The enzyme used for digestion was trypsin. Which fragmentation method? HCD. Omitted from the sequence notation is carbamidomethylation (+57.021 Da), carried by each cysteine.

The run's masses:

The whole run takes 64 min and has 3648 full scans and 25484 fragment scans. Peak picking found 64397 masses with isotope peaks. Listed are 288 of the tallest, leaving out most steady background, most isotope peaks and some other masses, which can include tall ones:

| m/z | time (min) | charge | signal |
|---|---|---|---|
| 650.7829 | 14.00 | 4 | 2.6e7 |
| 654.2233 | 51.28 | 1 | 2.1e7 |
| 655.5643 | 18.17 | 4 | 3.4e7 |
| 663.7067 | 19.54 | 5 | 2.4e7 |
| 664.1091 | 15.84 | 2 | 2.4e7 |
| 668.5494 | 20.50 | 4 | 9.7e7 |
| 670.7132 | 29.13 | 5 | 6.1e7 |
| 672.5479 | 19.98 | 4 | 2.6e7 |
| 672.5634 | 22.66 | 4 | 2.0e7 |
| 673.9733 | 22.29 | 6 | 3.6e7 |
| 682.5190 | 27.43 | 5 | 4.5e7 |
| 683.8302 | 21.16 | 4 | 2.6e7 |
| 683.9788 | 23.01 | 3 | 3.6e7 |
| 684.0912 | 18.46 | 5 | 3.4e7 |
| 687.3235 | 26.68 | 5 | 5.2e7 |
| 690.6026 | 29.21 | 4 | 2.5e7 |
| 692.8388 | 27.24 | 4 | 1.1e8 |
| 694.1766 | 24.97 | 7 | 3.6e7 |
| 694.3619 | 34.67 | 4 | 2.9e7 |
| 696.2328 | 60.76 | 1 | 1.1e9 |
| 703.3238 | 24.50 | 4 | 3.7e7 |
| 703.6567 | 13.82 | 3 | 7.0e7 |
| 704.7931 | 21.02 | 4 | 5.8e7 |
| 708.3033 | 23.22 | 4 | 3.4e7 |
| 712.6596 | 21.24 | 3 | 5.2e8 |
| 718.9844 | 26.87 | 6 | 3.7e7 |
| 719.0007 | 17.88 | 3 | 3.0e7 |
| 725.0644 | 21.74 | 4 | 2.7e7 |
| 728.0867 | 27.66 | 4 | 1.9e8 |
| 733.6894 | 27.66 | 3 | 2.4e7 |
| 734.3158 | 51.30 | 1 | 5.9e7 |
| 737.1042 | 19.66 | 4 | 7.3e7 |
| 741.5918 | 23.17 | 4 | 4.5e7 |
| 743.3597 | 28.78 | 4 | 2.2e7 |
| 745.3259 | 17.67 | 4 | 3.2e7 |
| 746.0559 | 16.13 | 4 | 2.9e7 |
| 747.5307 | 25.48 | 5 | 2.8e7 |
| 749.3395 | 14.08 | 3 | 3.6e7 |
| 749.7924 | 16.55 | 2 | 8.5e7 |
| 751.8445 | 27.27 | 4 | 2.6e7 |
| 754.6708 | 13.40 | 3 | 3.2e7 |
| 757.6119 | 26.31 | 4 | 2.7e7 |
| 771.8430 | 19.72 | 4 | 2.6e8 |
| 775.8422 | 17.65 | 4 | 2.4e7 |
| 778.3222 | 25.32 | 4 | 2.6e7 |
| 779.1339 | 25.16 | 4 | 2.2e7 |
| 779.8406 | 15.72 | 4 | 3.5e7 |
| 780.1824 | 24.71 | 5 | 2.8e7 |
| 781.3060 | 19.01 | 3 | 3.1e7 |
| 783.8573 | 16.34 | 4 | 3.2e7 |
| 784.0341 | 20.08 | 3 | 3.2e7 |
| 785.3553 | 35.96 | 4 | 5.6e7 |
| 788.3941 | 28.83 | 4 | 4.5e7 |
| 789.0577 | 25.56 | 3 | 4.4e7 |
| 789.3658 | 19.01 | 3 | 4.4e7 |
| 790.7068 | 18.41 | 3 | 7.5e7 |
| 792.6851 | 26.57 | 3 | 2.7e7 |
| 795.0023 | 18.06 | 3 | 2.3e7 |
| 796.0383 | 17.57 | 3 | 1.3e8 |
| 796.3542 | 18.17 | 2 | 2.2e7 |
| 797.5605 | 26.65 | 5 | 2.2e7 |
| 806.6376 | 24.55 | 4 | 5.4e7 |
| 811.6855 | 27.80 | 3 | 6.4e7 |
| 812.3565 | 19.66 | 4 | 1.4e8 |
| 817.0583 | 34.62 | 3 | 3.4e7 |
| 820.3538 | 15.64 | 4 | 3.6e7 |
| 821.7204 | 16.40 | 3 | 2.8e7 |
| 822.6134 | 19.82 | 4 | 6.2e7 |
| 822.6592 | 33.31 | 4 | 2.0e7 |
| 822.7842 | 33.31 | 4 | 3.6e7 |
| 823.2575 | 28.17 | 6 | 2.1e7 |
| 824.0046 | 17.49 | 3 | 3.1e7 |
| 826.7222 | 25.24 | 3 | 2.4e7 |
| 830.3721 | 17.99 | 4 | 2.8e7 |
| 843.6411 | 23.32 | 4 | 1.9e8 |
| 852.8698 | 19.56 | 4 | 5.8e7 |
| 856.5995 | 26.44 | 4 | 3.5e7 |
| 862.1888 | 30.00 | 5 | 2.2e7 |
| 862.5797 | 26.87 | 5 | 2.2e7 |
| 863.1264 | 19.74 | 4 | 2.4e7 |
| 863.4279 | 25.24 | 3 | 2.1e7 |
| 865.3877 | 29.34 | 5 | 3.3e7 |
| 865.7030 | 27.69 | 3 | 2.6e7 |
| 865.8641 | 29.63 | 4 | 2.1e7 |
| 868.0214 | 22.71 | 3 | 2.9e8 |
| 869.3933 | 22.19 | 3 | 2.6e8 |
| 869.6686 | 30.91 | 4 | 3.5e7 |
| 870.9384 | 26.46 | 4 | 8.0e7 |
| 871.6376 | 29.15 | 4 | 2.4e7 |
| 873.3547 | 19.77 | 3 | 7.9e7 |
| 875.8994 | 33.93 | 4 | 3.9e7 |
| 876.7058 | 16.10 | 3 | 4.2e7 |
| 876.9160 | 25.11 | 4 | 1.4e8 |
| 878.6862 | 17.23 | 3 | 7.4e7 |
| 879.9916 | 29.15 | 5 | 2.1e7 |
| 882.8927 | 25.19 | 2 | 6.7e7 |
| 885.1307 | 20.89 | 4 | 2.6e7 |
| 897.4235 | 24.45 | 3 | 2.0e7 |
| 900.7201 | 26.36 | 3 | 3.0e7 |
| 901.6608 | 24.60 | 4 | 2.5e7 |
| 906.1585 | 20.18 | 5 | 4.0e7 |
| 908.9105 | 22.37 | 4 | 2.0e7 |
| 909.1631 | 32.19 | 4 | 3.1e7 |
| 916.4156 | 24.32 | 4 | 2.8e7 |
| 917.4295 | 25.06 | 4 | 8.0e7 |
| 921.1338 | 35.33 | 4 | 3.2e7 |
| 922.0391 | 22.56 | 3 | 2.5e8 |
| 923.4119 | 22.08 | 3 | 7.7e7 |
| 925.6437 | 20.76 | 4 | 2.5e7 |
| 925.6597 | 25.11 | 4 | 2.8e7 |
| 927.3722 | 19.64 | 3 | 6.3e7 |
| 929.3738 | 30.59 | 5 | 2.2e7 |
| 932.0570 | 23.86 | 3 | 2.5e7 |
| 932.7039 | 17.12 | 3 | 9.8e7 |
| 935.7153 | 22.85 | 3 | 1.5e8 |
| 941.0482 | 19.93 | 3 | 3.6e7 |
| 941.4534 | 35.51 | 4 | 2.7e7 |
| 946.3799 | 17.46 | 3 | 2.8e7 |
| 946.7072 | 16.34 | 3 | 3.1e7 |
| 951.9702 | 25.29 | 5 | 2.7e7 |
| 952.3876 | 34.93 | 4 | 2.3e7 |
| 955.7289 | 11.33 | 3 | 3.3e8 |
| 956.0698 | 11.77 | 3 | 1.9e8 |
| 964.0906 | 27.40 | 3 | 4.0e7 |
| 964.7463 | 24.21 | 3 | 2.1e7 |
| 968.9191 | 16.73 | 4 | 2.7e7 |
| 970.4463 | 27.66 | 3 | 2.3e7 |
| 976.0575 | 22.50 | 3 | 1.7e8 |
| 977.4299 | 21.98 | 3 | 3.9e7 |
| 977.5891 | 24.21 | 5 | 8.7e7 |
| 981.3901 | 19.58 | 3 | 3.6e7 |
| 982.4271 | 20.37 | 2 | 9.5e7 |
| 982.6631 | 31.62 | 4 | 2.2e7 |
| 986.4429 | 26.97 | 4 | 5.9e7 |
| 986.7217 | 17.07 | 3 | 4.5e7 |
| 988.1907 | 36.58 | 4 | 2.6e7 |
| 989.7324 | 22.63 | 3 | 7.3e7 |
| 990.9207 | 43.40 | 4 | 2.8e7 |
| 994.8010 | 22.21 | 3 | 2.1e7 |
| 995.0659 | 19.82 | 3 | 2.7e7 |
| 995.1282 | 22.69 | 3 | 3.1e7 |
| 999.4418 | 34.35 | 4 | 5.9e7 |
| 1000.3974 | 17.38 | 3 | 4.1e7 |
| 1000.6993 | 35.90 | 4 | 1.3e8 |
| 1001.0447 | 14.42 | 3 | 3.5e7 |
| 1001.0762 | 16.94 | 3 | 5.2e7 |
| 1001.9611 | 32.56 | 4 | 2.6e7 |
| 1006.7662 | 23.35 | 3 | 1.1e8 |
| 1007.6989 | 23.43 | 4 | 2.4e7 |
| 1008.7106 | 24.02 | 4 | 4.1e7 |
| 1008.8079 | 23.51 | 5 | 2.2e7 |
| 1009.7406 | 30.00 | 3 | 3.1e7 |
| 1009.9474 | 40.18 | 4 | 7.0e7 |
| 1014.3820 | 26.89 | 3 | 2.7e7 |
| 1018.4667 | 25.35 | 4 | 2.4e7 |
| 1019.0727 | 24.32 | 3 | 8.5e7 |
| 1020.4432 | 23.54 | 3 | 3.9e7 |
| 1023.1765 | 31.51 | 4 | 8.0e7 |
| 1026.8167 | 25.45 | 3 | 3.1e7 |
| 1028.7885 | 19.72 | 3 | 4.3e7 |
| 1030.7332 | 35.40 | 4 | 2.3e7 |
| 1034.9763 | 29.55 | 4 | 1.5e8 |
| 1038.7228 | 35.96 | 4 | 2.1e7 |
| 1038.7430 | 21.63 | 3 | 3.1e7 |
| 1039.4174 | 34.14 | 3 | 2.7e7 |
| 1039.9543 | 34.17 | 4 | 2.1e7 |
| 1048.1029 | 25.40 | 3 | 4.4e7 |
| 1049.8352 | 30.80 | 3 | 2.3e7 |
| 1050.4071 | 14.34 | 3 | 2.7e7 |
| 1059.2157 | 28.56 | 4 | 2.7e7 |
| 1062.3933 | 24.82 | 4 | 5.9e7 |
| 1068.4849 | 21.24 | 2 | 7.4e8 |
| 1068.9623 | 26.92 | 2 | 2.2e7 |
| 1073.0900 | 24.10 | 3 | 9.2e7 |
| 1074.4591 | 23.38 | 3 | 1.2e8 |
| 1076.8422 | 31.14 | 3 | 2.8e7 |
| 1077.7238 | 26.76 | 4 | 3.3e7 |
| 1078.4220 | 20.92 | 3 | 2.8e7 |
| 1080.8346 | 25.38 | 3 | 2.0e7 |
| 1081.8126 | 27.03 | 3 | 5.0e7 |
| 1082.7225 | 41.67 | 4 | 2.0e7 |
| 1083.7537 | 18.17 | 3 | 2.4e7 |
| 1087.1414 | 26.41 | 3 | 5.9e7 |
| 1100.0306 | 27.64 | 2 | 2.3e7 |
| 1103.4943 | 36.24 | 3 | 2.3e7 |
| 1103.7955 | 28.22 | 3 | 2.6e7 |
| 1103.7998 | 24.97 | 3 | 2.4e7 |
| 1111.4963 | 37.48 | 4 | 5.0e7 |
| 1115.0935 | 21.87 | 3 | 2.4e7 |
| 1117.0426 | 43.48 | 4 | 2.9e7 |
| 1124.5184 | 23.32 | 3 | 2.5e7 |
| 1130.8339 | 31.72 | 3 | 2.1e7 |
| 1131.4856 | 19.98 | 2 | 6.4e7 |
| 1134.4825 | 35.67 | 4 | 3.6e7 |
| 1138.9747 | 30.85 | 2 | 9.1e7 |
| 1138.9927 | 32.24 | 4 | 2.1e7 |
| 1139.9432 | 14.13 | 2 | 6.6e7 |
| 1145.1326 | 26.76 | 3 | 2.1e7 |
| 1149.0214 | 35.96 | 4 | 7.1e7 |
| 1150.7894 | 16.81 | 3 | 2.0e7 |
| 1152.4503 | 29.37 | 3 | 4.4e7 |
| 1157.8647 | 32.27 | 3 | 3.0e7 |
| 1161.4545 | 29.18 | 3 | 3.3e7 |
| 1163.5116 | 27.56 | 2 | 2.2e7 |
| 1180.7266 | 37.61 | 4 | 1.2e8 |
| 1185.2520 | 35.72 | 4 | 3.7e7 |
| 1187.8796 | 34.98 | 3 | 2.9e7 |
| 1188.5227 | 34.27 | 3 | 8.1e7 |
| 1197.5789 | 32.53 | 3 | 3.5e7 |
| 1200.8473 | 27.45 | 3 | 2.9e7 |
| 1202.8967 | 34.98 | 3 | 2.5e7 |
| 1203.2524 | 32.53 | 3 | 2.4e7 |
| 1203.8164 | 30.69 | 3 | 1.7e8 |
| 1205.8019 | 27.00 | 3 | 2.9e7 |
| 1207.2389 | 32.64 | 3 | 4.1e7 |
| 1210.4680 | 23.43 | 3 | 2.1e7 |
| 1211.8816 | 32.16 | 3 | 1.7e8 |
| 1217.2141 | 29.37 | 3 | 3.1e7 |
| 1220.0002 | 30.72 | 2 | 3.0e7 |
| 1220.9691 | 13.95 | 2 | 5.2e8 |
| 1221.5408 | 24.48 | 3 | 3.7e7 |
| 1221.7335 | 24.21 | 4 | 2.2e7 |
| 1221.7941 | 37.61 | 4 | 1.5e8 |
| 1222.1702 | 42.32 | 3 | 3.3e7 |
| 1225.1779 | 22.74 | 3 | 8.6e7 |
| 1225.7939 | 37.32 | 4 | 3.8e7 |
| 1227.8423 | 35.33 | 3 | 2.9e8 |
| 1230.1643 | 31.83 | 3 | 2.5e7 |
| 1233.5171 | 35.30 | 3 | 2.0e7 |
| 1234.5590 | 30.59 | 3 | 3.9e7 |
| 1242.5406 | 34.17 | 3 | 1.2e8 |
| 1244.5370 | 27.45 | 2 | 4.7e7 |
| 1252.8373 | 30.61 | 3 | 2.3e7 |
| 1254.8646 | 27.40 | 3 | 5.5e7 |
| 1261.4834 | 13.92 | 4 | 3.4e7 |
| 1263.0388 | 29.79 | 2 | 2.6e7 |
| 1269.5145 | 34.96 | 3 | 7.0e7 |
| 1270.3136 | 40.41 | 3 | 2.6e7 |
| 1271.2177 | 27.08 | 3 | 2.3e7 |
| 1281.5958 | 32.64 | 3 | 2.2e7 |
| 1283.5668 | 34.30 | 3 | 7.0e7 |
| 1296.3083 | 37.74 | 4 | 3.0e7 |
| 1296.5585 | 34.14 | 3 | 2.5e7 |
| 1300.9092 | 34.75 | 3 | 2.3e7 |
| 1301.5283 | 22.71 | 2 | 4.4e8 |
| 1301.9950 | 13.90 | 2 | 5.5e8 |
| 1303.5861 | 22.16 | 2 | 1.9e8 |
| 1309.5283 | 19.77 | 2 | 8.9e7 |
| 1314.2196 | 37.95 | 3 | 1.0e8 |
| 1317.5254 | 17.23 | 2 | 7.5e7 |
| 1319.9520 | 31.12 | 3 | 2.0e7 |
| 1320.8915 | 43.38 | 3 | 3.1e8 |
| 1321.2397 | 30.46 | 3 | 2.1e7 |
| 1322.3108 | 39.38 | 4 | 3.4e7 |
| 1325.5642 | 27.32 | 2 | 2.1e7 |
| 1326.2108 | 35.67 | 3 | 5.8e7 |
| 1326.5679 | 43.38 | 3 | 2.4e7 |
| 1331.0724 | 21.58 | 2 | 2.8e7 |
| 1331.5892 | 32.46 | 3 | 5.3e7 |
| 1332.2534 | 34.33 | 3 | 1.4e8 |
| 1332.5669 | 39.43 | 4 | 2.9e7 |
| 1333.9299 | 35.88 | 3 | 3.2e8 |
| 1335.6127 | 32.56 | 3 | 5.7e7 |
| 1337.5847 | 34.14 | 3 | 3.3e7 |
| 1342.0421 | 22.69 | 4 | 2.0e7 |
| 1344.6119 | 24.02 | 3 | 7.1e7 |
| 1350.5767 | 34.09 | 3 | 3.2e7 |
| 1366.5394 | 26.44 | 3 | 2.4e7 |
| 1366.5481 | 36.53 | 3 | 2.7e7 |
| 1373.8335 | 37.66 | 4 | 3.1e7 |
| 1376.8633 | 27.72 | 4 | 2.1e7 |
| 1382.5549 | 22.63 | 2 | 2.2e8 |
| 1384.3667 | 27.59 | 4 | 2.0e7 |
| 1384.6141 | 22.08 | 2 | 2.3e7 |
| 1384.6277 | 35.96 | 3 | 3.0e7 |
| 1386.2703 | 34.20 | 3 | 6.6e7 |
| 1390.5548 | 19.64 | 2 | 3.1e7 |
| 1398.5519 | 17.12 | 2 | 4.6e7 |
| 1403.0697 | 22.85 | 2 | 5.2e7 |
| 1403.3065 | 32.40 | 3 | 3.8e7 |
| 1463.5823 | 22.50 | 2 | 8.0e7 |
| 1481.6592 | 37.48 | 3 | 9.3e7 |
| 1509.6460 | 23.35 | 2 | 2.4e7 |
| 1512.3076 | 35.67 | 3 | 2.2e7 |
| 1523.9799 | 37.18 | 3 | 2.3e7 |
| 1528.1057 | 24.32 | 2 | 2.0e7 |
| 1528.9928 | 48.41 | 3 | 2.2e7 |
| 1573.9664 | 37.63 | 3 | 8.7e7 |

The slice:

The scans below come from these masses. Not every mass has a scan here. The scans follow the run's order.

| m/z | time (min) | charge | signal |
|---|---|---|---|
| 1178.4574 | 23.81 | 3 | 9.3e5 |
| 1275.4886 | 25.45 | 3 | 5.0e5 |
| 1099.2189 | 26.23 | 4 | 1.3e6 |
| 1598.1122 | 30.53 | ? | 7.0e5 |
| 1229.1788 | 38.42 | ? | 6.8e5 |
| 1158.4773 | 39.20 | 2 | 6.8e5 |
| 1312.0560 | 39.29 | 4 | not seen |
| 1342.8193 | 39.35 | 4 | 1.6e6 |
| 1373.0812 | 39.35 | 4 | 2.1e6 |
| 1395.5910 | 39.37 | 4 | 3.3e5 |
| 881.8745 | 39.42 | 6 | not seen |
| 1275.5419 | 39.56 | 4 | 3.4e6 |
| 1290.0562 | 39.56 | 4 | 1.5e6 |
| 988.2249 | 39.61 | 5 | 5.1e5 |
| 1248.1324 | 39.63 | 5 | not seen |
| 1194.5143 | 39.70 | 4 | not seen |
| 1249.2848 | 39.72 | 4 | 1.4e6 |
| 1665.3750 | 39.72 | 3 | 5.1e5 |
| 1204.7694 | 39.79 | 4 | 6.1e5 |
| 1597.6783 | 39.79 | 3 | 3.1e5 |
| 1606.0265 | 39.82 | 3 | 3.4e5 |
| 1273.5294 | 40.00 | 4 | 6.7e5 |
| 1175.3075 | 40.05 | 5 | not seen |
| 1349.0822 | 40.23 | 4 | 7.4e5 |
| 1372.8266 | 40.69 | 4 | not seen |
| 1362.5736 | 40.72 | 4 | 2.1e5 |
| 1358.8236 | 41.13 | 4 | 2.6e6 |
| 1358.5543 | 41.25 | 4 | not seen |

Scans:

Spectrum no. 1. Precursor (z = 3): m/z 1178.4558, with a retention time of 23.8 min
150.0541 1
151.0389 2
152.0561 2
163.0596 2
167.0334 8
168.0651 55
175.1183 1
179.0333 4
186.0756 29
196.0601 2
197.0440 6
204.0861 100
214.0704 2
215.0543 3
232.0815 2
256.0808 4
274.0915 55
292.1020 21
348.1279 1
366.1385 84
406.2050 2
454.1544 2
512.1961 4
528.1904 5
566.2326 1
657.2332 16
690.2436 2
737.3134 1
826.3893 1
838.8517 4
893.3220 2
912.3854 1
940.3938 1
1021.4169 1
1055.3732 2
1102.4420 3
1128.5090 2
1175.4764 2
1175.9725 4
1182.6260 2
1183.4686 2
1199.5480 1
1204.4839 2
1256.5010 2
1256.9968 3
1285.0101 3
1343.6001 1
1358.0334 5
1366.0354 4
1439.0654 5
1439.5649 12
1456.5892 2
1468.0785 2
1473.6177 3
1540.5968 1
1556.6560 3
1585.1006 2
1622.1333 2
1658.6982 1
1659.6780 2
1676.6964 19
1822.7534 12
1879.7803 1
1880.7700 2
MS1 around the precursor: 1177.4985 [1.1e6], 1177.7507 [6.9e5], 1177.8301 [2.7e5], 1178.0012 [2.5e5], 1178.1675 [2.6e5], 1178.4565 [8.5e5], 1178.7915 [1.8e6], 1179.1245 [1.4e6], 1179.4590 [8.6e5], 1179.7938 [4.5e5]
What each peak is:
y1 +R: 175.1183
y4 +SSG: 406.2050
y5 +C: 566.2326
y7 +FL: 826.3893
y10 +SSQ: 1128.5090
y11 +A: 1199.5480
ox HexNAc-2H2O: 168.0651
ox HexNAc-H2O: 186.0756
ox HexNAc: 204.0861
ox NeuAc-H2O: 274.0915
ox NeuAc: 292.1020
ox HexHexNAc: 366.1385
ox HexHexNAcFuc: 512.1961
ox Hex2HexNAc: 528.1904
ox HexHexNAcNeuAc: 657.2332
Y0++: 737.3134
Y1++: 838.8517
Y2++: 940.3938
Y3++: 1021.4169
Y4++: 1102.4420
Y5++: 1183.4686
Y0: 1473.6177
Y1: 1676.6964
Y1+Fuc: 1822.7534
Y2: 1879.7803
Y2 iso1: 1880.7700
Peptide candidates: {"CN[+2059.7349]ASSQFLCSSGR": 0.90}

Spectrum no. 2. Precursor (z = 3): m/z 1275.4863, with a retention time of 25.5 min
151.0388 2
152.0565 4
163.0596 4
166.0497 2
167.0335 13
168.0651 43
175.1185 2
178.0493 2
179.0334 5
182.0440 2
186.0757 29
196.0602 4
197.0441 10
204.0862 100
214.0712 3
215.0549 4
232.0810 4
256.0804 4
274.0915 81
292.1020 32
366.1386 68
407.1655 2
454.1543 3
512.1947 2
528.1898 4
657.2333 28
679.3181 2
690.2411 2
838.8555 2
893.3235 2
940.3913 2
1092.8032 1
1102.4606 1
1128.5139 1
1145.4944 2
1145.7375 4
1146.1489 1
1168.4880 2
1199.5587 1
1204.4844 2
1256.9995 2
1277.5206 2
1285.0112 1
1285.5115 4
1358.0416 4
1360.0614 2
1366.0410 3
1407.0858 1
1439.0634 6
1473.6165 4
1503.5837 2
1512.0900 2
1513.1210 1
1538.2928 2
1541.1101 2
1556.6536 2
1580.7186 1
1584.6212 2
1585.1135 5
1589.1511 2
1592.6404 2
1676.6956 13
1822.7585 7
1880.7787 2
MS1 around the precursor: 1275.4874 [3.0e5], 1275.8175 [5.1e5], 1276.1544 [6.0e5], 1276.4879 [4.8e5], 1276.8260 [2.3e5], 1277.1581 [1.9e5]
What each peak is:
y1 +R: 175.1185
y6: 679.3181
y10: 1128.5139
y11 +A: 1199.5587
ox HexNAc-2H2O: 168.0651
ox HexNAc-H2O: 186.0757
ox HexNAc: 204.0862
ox NeuAc-H2O: 274.0915
ox NeuAc: 292.1020
ox HexHexNAc: 366.1386
ox HexHexNAcFuc: 512.1947
ox Hex2HexNAc: 528.1898
ox HexHexNAcNeuAc: 657.2333
Y1++: 838.8555
Y2++: 940.3913
Y4++: 1102.4606
Y0: 1473.6165
Y1: 1676.6956
Y1+Fuc: 1822.7585
Peptide candidates: {"CN[+2350.8304]ASSQFLCSSGR": 0.90}

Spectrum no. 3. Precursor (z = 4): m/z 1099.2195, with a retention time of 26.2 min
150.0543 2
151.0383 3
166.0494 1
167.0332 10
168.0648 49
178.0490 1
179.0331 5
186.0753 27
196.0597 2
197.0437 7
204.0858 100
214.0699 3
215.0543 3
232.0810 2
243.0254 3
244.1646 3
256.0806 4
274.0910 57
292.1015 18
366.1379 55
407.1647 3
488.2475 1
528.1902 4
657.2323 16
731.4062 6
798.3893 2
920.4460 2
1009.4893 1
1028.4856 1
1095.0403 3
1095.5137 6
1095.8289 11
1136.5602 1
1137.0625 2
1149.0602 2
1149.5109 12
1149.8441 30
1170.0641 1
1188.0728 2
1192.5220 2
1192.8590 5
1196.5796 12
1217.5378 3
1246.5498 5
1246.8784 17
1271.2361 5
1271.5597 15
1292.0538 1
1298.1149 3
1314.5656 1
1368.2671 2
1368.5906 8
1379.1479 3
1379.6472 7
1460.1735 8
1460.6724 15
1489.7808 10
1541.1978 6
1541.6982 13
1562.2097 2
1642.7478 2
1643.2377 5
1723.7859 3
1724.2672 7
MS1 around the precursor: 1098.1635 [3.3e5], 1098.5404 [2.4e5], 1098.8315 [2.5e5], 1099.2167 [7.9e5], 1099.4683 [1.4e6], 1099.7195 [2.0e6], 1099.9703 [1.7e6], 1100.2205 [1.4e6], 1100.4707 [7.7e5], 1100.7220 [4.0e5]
What each peak is: none made
Peptide candidates: no confident match

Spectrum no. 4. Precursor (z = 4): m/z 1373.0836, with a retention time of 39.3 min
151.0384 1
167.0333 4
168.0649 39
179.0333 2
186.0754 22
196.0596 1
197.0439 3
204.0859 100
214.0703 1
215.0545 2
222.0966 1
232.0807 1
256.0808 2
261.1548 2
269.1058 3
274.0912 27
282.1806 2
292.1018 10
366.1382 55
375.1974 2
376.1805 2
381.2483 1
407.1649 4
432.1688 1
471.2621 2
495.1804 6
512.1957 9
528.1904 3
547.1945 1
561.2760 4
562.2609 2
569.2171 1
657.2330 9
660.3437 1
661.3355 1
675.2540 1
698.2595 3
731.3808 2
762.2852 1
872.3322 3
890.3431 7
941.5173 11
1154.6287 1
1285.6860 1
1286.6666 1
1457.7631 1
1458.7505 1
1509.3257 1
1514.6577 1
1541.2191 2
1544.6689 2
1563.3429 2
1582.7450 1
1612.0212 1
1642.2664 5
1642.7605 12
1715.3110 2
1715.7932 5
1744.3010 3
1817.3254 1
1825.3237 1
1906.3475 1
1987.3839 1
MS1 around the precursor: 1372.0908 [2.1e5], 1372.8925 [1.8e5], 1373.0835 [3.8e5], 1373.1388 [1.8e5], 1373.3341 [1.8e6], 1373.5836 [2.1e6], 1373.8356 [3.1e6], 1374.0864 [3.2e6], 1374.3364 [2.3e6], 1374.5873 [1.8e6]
What each peak is: none made
Peptide candidates: no reliable match

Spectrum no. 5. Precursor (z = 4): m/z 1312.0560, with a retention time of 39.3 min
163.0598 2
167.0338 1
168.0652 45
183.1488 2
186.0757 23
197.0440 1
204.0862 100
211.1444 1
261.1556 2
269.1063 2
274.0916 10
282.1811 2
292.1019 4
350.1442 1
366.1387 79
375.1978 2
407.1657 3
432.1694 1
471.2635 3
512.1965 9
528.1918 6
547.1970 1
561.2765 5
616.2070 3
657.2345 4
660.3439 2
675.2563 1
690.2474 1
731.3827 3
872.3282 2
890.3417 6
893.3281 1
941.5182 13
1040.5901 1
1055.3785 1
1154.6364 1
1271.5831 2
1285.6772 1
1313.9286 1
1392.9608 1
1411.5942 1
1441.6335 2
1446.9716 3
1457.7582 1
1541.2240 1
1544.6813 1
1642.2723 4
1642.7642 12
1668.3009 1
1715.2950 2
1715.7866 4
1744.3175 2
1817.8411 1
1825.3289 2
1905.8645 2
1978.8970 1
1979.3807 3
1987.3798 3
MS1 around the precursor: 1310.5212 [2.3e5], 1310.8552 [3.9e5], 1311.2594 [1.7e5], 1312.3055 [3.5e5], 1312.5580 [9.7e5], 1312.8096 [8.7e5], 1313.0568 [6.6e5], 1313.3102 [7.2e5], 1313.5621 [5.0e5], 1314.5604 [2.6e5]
What each peak is:
y3 +GGK: 261.1556
y4 +N: 375.1978
y5 +W: 561.2765
y6 +V: 660.3439
y7 +A: 731.3827
y9 +PI: 941.5182
y9++: 471.2635
y10 +V: 1040.5901
y11 +N: 1154.6364
y12 +M: 1285.6772
y14 +TA: 1457.7582
b2 +MH: 269.1063
b3 +Y: 432.1694
b4 +D: 547.1970
b5 +Q: 675.2563
b7 +SQ: 890.3417
b7-H2O: 872.3282
ox HexNAc-2H2O: 168.0652
ox HexNAc-H2O: 186.0757
ox HexNAc: 204.0862
ox NeuAc-H2O: 274.0916
ox NeuAc: 292.1019
ox HexHexNAc: 366.1387
ox HexHexNAcFuc: 512.1965
ox Hex2HexNAc: 528.1918
ox HexHexNAcNeuAc: 657.2345
Y1++: 1642.2723
Y1+Fuc++: 1715.2950
Y4++: 1905.8645
internal PI-CO: 183.1488
internal PI: 211.1444
internal PIA: 282.1811
Y1++ iso1: 1642.7642
Y1+Fuc++ iso1: 1715.7866
Peptide candidates: {"MHYDQSQPPYYNVTAMNVPIAVWNGGK plus an N-glycan near 2165 Da; its composition is open": 0.90}

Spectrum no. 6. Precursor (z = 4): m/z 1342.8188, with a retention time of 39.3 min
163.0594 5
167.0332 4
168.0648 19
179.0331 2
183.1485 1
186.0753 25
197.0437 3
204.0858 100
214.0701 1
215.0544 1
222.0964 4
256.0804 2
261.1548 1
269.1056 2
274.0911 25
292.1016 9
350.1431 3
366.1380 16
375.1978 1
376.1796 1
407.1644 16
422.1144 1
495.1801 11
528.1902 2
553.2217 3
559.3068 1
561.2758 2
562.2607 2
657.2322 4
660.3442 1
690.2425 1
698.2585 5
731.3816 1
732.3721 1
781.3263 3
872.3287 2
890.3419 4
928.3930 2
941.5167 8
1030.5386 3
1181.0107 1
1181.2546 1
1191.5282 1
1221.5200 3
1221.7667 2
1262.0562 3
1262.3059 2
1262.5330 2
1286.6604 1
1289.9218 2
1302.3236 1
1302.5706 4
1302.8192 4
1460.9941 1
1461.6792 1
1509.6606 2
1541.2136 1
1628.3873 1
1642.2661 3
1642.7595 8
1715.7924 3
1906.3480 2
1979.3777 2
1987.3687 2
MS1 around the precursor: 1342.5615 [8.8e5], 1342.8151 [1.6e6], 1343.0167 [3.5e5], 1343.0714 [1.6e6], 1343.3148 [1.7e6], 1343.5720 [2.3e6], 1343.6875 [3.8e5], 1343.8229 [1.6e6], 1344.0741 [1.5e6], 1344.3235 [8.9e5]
What each peak is: none made
Peptide candidates: no peptide assigned

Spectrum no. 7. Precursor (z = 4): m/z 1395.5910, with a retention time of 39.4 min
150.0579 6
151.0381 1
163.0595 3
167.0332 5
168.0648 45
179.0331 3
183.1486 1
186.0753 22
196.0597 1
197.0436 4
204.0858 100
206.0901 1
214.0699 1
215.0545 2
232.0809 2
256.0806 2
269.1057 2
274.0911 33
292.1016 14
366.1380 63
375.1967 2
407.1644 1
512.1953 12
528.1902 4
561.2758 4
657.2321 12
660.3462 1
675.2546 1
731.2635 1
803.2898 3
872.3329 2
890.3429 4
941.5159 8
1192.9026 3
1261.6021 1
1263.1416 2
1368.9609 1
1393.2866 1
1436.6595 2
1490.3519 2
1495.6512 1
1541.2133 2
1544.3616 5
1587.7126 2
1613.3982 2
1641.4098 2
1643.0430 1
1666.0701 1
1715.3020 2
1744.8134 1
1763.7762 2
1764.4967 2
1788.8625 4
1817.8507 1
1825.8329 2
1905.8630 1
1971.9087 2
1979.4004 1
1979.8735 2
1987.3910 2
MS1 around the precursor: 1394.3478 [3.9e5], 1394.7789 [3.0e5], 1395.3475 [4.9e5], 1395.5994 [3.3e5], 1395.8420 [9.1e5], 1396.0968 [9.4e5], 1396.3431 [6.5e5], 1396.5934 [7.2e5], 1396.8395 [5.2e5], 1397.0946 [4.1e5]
What each peak is: none made
Peptide candidates: no confident match

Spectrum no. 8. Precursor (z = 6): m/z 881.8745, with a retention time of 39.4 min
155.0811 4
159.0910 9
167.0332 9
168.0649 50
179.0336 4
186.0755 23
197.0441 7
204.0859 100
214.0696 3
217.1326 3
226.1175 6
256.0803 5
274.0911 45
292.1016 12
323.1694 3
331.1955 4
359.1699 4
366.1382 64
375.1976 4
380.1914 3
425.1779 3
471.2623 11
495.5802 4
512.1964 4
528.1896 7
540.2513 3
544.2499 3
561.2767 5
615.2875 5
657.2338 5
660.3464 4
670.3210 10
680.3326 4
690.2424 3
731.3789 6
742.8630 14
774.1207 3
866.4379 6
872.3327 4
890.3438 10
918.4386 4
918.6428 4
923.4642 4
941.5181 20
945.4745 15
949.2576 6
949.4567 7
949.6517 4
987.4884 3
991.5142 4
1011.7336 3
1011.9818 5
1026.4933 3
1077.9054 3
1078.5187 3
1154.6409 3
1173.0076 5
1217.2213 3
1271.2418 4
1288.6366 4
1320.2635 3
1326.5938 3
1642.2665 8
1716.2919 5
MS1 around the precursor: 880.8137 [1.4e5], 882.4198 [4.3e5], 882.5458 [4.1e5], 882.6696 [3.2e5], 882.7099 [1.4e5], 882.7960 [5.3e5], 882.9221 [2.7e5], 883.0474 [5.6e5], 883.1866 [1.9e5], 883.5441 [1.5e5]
What each peak is: none made
Peptide candidates: unassigned

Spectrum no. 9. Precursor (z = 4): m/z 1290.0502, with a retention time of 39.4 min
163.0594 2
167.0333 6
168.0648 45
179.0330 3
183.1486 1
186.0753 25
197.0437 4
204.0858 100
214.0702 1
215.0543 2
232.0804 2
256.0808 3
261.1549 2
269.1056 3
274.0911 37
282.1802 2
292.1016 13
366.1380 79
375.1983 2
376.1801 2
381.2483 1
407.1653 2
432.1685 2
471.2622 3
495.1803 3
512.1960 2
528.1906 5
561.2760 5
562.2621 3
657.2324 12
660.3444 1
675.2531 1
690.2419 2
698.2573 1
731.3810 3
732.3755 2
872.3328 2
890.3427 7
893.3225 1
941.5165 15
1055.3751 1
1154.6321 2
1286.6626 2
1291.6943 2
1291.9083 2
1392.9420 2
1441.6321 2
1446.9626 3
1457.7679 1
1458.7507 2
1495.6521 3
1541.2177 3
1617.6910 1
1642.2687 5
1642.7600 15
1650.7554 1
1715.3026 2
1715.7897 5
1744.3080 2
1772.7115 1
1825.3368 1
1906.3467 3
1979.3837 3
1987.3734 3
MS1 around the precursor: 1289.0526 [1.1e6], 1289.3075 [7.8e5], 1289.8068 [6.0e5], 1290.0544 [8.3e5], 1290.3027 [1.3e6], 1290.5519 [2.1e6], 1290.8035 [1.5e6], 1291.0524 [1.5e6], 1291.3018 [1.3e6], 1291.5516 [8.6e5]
What each peak is: none made
Peptide candidates: no reliable match

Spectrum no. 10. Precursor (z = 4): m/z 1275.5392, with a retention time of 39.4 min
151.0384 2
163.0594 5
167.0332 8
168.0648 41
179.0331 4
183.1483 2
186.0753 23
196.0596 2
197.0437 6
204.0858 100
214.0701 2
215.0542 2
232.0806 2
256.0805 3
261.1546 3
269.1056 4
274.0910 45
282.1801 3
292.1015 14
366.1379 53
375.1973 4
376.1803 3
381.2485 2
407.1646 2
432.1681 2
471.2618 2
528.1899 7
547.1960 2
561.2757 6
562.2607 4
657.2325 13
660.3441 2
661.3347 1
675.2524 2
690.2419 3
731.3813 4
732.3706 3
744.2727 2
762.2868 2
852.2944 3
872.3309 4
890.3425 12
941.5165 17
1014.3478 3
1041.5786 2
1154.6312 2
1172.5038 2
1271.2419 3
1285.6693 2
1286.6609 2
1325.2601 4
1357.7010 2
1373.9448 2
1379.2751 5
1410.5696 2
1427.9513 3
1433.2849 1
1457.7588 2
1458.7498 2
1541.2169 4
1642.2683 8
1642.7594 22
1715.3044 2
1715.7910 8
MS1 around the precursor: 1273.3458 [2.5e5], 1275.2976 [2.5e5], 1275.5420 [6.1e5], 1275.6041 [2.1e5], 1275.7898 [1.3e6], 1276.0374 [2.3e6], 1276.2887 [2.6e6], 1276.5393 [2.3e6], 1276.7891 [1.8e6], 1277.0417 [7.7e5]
What each peak is: none made
Peptide candidates: unassigned

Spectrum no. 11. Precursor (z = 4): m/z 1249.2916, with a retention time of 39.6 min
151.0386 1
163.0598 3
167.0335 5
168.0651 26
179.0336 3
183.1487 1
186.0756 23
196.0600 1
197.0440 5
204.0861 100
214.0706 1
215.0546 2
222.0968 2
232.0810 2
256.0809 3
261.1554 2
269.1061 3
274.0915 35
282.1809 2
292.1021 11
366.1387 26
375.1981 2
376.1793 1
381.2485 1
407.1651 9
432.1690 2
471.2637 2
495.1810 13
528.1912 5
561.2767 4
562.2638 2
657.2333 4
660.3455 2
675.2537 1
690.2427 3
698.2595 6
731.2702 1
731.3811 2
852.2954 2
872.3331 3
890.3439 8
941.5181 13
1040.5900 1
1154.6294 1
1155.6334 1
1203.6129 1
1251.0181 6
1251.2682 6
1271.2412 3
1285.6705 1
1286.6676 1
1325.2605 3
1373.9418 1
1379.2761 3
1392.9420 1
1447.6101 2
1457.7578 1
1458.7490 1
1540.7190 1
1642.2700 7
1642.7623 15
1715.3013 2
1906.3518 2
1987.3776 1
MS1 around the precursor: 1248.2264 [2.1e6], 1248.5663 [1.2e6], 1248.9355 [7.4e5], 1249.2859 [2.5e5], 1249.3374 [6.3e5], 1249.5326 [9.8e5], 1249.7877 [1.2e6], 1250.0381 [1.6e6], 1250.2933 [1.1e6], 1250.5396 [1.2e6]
What each peak is:
y3 +GGK: 261.1554
y4 +N: 375.1981
y5 +W: 561.2767
y6 +V: 660.3455
y7 +A: 731.3811
y9 +PI: 941.5181
y9++: 471.2637
y10 +V: 1040.5900
y11 +N: 1154.6294
y12 +M: 1285.6705
y14 +TA: 1457.7578
b2 +MH: 269.1061
b3 +Y: 432.1690
b5 +DQ: 675.2537
b7 +SQ: 890.3439
b7-H2O: 872.3331
ox HexNAc-2H2O: 168.0651
ox HexNAc-H2O: 186.0756
ox HexNAc: 204.0861
ox NeuAc-H2O: 274.0915
ox NeuAc: 292.1021
ox HexHexNAc: 366.1387
ox Hex2HexNAc: 528.1912
ox HexHexNAcNeuAc: 657.2333
Y0++: 1540.7190
Y1++: 1642.2700
internal PIA: 282.1809
internal VPIA: 381.2485
y11 iso1: 1155.6334
y12 iso1: 1286.6676
y14 iso1: 1458.7490
Y1++ iso1: 1642.7623
Peptide candidates: {"MHYDQSQPPYYNVTAMNVPIAVWNGGK, glycosylated (about 1914 Da of glycan, composition uncertain)": 0.90}

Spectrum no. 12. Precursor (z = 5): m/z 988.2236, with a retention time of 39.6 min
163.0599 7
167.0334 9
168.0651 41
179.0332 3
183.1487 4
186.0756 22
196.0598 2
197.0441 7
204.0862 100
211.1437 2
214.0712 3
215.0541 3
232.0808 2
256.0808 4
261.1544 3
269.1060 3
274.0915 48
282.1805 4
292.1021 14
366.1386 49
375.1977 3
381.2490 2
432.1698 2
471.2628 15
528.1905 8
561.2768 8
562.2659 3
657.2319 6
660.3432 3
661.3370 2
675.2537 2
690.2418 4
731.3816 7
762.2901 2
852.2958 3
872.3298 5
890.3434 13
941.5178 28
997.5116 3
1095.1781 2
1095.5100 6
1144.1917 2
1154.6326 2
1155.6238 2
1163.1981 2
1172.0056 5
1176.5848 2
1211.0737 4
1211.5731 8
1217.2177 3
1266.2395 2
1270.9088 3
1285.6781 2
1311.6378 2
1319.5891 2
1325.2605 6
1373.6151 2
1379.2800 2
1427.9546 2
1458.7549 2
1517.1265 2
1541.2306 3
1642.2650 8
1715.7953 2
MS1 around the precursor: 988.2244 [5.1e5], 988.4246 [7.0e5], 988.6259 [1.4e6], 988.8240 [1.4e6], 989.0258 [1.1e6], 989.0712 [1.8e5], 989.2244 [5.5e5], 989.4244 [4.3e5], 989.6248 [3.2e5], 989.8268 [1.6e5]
What each peak is:
y3 +GGK: 261.1544
y4 +N: 375.1977
y5 +W: 561.2768
y6 +V: 660.3432
y7 +A: 731.3816
y9 +PI: 941.5178
y9++: 471.2628
y11 +NV: 1154.6326
y12 +M: 1285.6781
b2 +MH: 269.1060
b3 +Y: 432.1698
b5 +DQ: 675.2537
b6 +S: 762.2901
b7 +Q: 890.3434
b7-H2O: 872.3298
ox HexNAc-2H2O: 168.0651
ox HexNAc-H2O: 186.0756
ox HexNAc: 204.0862
ox NeuAc-H2O: 274.0915
ox NeuAc: 292.1021
ox HexHexNAc: 366.1386
ox Hex2HexNAc: 528.1905
ox HexHexNAcNeuAc: 657.2319
Y1+++: 1095.1781
Y4+++: 1270.9088
Y1++: 1642.2650
internal PI-CO: 183.1487
internal PI: 211.1437
internal PIA: 282.1805
internal VPIA: 381.2490
Y1+++ iso1: 1095.5100
Peptide candidates: {"MHYDQSQPPYYNVTAMNVPIAVWNGGK with an N-glycan of about 1857 Da, composition not settled": 0.90}

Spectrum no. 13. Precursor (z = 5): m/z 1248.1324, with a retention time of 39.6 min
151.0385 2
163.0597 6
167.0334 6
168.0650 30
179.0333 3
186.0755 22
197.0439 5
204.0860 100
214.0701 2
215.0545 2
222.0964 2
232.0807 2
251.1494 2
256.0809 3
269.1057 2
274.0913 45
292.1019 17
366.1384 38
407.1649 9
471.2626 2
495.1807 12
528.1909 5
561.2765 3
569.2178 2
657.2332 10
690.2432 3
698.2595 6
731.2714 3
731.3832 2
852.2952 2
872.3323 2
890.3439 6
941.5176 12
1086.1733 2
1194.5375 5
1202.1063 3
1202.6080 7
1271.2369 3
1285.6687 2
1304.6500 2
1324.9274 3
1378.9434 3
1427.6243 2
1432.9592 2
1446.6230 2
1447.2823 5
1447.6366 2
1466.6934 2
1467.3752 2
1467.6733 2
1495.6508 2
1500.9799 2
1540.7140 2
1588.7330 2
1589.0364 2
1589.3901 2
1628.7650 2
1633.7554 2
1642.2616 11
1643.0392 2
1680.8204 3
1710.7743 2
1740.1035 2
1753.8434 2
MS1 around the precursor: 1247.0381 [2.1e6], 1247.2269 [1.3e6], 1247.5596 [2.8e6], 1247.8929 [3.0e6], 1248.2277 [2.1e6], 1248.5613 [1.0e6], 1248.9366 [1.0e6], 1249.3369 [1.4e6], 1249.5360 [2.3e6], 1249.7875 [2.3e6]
What each peak is:
y5: 561.2765
y7 +AV: 731.3832
y9 +PI: 941.5176
y9++: 471.2626
y12 +MNV: 1285.6687
b2 +MH: 269.1057
b7: 890.3439
b26++: 1467.6733
y26-NH3++: 1466.6934
b7-H2O: 872.3323
ox HexNAc-2H2O: 168.0650
ox HexNAc-H2O: 186.0755
ox HexNAc: 204.0860
ox HexHexNAc: 366.1384
ox Hex2HexNAc: 528.1909
Y5+++: 1324.9274
Y0++: 1540.7140
Y1++: 1642.2616
Peptide candidates: {"MHYDQSQPPYYNVTAMNVPIAVWNGGK with an N-glycan of about 3156 Da, composition not settled": 0.90}

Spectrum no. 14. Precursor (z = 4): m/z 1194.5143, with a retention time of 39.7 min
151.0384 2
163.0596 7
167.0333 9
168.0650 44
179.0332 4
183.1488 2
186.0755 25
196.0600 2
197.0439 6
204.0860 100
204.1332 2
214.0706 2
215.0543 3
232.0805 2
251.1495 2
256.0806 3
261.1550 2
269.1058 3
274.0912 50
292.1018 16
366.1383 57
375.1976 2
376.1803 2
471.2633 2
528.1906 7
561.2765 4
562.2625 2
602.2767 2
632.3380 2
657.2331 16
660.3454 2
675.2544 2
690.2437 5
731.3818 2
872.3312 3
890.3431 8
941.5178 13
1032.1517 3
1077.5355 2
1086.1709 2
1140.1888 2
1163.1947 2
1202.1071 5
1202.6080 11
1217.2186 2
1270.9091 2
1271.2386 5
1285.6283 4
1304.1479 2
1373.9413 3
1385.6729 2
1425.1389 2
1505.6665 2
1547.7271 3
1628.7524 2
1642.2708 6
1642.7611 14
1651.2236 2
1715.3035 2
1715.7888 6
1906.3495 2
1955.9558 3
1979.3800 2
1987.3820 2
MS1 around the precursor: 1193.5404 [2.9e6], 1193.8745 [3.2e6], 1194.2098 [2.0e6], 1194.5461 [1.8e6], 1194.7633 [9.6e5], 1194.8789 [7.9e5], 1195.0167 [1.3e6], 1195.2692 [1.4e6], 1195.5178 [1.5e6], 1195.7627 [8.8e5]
What each peak is:
y2 +GK: 204.1332
y3 +G: 261.1550
y4 +N: 375.1976
y5 +W: 561.2765
y6 +V: 660.3454
y7 +A: 731.3818
y9 +PI: 941.5178
y9++: 471.2633
b2 +MH: 269.1058
b5 +YDQ: 675.2544
b7 +SQ: 890.3431
b7-H2O: 872.3312
ox HexNAc-2H2O: 168.0650
ox HexNAc-H2O: 186.0755
ox HexNAc: 204.0860
ox NeuAc-H2O: 274.0912
ox NeuAc: 292.1018
ox HexHexNAc: 366.1383
ox Hex2HexNAc: 528.1906
ox HexHexNAcNeuAc: 657.2331
Y4+++: 1270.9091
Y1++: 1642.2708
Y4+++ iso1: 1271.2386
Y1++ iso1: 1642.7611
Peptide candidates: {"MHYDQSQPPYYN[+1694.6027]VTAMNVPIAVWNGGK": 0.90}

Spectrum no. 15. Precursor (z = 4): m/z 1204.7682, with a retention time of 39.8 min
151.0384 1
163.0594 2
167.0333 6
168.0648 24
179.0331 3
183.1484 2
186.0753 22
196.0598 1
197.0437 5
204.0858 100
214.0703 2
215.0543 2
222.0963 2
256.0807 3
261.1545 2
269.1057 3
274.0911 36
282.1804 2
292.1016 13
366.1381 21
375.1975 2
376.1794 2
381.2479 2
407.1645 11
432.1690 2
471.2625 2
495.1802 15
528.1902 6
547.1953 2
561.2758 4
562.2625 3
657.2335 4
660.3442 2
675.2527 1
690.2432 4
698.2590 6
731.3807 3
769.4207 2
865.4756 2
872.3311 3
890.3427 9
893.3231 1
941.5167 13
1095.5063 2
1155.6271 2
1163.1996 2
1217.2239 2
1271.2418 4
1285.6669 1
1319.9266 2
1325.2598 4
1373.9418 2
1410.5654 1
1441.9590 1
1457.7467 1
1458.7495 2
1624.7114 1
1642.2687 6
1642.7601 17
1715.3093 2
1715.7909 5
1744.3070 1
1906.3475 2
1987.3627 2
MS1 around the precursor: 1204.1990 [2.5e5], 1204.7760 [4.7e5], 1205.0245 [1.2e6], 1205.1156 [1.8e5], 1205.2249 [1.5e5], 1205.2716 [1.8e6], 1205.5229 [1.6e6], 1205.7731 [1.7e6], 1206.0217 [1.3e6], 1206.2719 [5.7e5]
What each peak is: none made
Peptide candidates: no confident match

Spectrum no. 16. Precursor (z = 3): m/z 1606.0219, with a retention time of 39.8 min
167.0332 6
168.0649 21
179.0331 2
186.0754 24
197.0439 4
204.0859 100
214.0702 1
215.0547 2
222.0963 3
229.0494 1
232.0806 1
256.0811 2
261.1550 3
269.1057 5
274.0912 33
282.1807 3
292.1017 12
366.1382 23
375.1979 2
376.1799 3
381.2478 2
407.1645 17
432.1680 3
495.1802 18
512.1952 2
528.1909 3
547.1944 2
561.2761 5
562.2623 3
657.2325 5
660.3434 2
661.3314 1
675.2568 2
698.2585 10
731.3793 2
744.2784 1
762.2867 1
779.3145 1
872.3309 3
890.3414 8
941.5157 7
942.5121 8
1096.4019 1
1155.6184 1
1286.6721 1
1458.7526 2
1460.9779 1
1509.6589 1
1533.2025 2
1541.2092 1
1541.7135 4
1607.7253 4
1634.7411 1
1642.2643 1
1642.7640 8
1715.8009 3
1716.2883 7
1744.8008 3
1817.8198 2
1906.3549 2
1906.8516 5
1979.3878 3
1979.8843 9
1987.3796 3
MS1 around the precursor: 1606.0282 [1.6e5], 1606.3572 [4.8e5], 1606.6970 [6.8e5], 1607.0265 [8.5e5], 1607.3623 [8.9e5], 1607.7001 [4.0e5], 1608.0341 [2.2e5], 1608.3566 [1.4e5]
What each peak is: none made
Peptide candidates: no reliable match

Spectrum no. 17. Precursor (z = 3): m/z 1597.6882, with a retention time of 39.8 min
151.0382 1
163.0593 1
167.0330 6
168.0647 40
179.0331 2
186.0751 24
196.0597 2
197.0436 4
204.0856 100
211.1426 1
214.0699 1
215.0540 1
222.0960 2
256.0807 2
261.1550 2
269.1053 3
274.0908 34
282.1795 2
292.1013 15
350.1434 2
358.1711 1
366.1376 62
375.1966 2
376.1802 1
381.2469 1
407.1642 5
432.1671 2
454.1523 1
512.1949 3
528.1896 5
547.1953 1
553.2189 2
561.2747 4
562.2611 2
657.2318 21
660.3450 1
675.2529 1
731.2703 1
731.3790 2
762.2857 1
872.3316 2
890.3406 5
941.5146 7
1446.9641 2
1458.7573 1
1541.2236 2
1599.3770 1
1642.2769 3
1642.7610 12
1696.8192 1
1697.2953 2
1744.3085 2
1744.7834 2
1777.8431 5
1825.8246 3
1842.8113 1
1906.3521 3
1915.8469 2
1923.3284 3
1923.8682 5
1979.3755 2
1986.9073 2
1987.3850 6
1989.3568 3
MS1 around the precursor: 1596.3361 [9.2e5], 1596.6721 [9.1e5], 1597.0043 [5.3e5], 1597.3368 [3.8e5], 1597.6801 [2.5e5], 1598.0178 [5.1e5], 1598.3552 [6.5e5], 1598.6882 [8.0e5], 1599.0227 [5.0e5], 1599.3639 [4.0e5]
What each peak is: none made
Peptide candidates: unassigned

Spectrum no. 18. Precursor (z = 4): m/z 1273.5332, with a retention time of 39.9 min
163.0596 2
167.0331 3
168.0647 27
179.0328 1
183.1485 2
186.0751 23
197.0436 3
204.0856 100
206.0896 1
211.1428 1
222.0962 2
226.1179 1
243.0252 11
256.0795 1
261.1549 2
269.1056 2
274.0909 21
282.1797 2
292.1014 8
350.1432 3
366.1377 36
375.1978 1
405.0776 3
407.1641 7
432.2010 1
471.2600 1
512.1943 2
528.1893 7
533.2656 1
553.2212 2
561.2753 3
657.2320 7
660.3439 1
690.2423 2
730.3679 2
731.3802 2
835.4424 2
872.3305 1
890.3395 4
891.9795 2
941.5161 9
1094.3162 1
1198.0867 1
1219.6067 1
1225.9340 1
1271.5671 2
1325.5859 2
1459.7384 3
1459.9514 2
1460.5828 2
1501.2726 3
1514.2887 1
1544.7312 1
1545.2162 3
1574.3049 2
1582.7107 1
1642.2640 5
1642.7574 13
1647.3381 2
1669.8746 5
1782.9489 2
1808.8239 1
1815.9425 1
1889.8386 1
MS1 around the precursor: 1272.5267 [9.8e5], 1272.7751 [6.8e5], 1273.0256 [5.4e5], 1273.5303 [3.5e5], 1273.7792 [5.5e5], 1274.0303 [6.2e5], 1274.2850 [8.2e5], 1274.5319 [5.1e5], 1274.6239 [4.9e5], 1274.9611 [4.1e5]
What each peak is: none made
Peptide candidates: none found

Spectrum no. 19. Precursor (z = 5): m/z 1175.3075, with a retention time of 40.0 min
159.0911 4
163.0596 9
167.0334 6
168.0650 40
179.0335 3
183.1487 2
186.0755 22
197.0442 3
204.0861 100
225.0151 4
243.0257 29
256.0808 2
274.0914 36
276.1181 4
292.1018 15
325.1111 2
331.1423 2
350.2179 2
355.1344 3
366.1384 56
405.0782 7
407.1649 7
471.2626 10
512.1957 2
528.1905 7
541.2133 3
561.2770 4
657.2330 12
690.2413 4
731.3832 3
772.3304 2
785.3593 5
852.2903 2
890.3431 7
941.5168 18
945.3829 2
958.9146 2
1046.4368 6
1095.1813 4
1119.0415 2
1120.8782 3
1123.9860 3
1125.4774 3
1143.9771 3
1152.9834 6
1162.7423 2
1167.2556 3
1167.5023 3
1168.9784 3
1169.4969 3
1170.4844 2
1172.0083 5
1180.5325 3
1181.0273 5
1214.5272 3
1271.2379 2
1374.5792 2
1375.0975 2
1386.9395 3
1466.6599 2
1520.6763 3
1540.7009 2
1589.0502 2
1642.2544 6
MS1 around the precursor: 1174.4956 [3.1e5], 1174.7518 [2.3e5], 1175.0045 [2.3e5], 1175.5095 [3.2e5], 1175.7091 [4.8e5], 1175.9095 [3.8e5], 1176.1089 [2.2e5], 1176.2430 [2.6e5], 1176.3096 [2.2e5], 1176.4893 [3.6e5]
What each peak is: none made
Peptide candidates: unknown

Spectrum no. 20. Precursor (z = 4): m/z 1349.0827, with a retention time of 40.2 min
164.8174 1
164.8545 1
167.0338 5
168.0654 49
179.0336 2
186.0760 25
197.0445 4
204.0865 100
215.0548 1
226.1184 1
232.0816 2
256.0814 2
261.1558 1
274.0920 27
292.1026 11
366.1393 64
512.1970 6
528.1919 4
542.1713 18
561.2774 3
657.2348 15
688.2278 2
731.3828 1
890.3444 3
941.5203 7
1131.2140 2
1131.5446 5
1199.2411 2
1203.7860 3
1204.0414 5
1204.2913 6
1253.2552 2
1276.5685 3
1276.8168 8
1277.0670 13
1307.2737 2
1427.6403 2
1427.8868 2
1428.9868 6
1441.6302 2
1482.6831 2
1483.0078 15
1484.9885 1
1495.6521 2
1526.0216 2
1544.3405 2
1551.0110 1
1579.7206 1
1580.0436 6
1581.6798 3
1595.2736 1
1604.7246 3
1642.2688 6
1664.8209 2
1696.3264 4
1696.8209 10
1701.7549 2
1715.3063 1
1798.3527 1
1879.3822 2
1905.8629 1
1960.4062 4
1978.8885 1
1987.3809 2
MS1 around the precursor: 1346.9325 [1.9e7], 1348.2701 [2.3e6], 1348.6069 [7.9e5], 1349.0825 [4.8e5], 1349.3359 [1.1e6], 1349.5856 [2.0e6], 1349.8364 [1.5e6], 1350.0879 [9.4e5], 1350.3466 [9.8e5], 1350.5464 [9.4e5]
What each peak is: none made
Peptide candidates: none found

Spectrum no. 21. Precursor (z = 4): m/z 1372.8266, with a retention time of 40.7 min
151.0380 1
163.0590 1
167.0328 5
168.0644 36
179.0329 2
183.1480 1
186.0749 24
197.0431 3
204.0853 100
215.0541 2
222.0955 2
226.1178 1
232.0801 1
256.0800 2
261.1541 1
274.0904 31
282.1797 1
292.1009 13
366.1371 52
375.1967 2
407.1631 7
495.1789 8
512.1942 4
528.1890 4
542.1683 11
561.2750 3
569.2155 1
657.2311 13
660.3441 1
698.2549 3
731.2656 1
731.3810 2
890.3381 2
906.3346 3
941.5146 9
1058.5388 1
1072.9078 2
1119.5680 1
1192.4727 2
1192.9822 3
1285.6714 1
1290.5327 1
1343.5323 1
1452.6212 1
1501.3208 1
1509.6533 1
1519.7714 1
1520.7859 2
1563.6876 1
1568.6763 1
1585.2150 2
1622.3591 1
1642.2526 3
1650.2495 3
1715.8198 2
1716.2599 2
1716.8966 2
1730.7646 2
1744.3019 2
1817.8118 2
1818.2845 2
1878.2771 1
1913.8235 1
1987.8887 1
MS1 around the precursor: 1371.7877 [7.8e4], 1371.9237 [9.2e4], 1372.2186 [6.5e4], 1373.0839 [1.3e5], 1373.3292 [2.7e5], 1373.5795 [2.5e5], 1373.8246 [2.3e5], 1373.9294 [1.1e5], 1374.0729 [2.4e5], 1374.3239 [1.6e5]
What each peak is: none made
Peptide candidates: no reliable match

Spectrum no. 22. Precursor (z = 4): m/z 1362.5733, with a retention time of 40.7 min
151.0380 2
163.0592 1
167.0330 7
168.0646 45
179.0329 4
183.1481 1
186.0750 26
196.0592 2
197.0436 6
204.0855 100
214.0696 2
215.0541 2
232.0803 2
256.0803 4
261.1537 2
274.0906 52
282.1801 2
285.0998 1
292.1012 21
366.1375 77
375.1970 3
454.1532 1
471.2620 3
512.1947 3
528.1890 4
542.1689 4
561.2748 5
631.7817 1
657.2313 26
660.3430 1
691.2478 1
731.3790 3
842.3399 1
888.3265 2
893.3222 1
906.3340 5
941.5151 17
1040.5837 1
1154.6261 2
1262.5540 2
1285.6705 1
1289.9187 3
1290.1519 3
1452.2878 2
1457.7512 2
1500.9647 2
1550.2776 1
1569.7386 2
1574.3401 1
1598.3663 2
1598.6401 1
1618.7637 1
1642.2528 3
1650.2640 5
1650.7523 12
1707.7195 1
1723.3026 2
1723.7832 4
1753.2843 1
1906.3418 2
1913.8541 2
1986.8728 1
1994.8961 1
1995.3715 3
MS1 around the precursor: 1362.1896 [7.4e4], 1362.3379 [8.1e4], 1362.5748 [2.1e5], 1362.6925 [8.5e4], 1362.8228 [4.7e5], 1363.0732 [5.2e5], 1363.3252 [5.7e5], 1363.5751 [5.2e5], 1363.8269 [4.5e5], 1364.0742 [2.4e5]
What each peak is:
y3 +GGK: 261.1537
y4 +N: 375.1970
y5 +W: 561.2748
y6 +V: 660.3430
y7 +A: 731.3790
y9 +PI: 941.5151
y9++: 471.2620
y10 +V: 1040.5837
y11 +N: 1154.6261
y12 +M: 1285.6705
y14 +TA: 1457.7512
b2 +M[+15.9949]H: 285.0998
b5 +YDQ: 691.2478
b7 +SQ: 906.3340
b7-CH4SO: 842.3399
b7-H2O: 888.3265
ox HexNAc-2H2O: 168.0646
ox HexNAc-H2O: 186.0750
ox HexNAc: 204.0855
ox NeuAc-H2O: 274.0906
ox NeuAc: 292.1012
ox HexHexNAc: 366.1375
ox HexHexNAcFuc: 512.1947
ox Hex2HexNAc: 528.1890
ox HexHexNAcNeuAc: 657.2313
Y1++: 1650.2640
Y4++: 1913.8541
internal PIA: 282.1801
Y1++ iso1: 1650.7523
Peptide candidates: {"M[+15.9949]HYDQSQPPYYN[+2350.8304]VTAMNVPIAVWNGGK": 0.90}

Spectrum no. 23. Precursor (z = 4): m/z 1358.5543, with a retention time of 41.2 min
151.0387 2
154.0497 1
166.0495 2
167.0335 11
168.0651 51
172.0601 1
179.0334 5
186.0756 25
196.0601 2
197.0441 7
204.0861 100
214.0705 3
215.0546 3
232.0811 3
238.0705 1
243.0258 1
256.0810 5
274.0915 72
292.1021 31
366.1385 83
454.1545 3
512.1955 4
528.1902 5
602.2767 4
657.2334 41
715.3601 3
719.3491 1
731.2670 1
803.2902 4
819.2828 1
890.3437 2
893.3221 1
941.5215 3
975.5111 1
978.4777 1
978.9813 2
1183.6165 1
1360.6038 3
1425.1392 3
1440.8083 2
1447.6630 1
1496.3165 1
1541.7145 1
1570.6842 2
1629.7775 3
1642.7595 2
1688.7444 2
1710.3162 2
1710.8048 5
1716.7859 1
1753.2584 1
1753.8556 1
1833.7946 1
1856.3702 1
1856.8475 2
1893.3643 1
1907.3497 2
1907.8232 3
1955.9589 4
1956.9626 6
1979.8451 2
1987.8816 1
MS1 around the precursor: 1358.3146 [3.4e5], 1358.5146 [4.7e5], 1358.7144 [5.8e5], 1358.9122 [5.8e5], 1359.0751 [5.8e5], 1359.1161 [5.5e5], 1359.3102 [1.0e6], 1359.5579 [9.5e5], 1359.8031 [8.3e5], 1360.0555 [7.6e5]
What each peak is: none made
Peptide candidates: no reliable match

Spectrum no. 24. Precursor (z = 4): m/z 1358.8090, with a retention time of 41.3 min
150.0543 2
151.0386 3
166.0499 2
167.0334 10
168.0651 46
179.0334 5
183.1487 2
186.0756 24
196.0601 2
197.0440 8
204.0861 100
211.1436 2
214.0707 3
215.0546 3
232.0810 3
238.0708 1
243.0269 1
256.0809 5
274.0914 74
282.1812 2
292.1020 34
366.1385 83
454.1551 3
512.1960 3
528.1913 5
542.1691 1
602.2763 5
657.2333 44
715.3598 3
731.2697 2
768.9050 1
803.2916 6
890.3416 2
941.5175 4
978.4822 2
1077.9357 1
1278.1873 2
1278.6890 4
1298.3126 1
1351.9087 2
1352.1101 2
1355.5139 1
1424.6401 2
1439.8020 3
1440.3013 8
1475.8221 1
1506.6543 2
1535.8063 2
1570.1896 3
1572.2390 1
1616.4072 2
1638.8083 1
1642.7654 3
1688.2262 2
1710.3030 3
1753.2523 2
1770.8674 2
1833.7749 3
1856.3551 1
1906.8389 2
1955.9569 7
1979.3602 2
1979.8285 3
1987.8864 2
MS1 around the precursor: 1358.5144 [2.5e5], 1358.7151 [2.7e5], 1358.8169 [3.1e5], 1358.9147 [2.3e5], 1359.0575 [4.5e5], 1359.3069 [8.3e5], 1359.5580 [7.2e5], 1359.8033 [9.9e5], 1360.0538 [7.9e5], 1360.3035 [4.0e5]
What each peak is: none made
Peptide candidates: none found

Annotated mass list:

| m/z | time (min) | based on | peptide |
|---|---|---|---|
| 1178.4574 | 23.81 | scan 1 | CN[+2059.7349]ASSQFLCSSGR |
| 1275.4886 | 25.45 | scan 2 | CN[+2350.8304]ASSQFLCSSGR |
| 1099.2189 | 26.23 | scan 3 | unknown |
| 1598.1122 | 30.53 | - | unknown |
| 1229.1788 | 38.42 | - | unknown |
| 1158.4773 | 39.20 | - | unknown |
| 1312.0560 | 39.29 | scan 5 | MHYDQSQPPYYNVTAMNVPIAVWNGGK plus an N-glycan near 2165 Da; its composition is open |
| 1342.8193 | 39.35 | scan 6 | unknown |
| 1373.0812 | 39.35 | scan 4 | unknown |
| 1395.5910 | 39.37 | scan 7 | unknown |
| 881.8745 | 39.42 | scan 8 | unknown |
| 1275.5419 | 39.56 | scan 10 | unknown |
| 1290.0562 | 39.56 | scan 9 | unknown |
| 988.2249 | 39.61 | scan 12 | MHYDQSQPPYYNVTAMNVPIAVWNGGK carrying about 1857 Da of N-glycan of unsettled composition |
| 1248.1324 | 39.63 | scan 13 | MHYDQSQPPYYNVTAMNVPIAVWNGGK plus an N-glycan near 3156 Da; its composition is open |
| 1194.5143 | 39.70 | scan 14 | MHYDQSQPPYYN[+1694.6027]VTAMNVPIAVWNGGK |
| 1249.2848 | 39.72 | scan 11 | MHYDQSQPPYYNVTAMNVPIAVWNGGK, glycosylated (about 1914 Da of glycan, composition uncertain) |
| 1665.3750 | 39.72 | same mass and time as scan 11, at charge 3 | MHYDQSQPPYYNVTAMNVPIAVWNGGK, glycosylated (about 1914 Da of glycan, composition uncertain) |
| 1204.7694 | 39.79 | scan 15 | unknown |
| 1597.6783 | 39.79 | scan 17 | unknown |
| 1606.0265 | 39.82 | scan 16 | unknown |
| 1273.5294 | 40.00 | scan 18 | unknown |
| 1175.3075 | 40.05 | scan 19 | unknown |
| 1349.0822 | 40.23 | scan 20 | unknown |
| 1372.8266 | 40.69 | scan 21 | unknown |
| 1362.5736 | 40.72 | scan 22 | M[+15.9949]HYDQSQPPYYN[+2350.8304]VTAMNVPIAVWNGGK |
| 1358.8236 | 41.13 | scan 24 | unknown |
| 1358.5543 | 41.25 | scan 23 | unknown |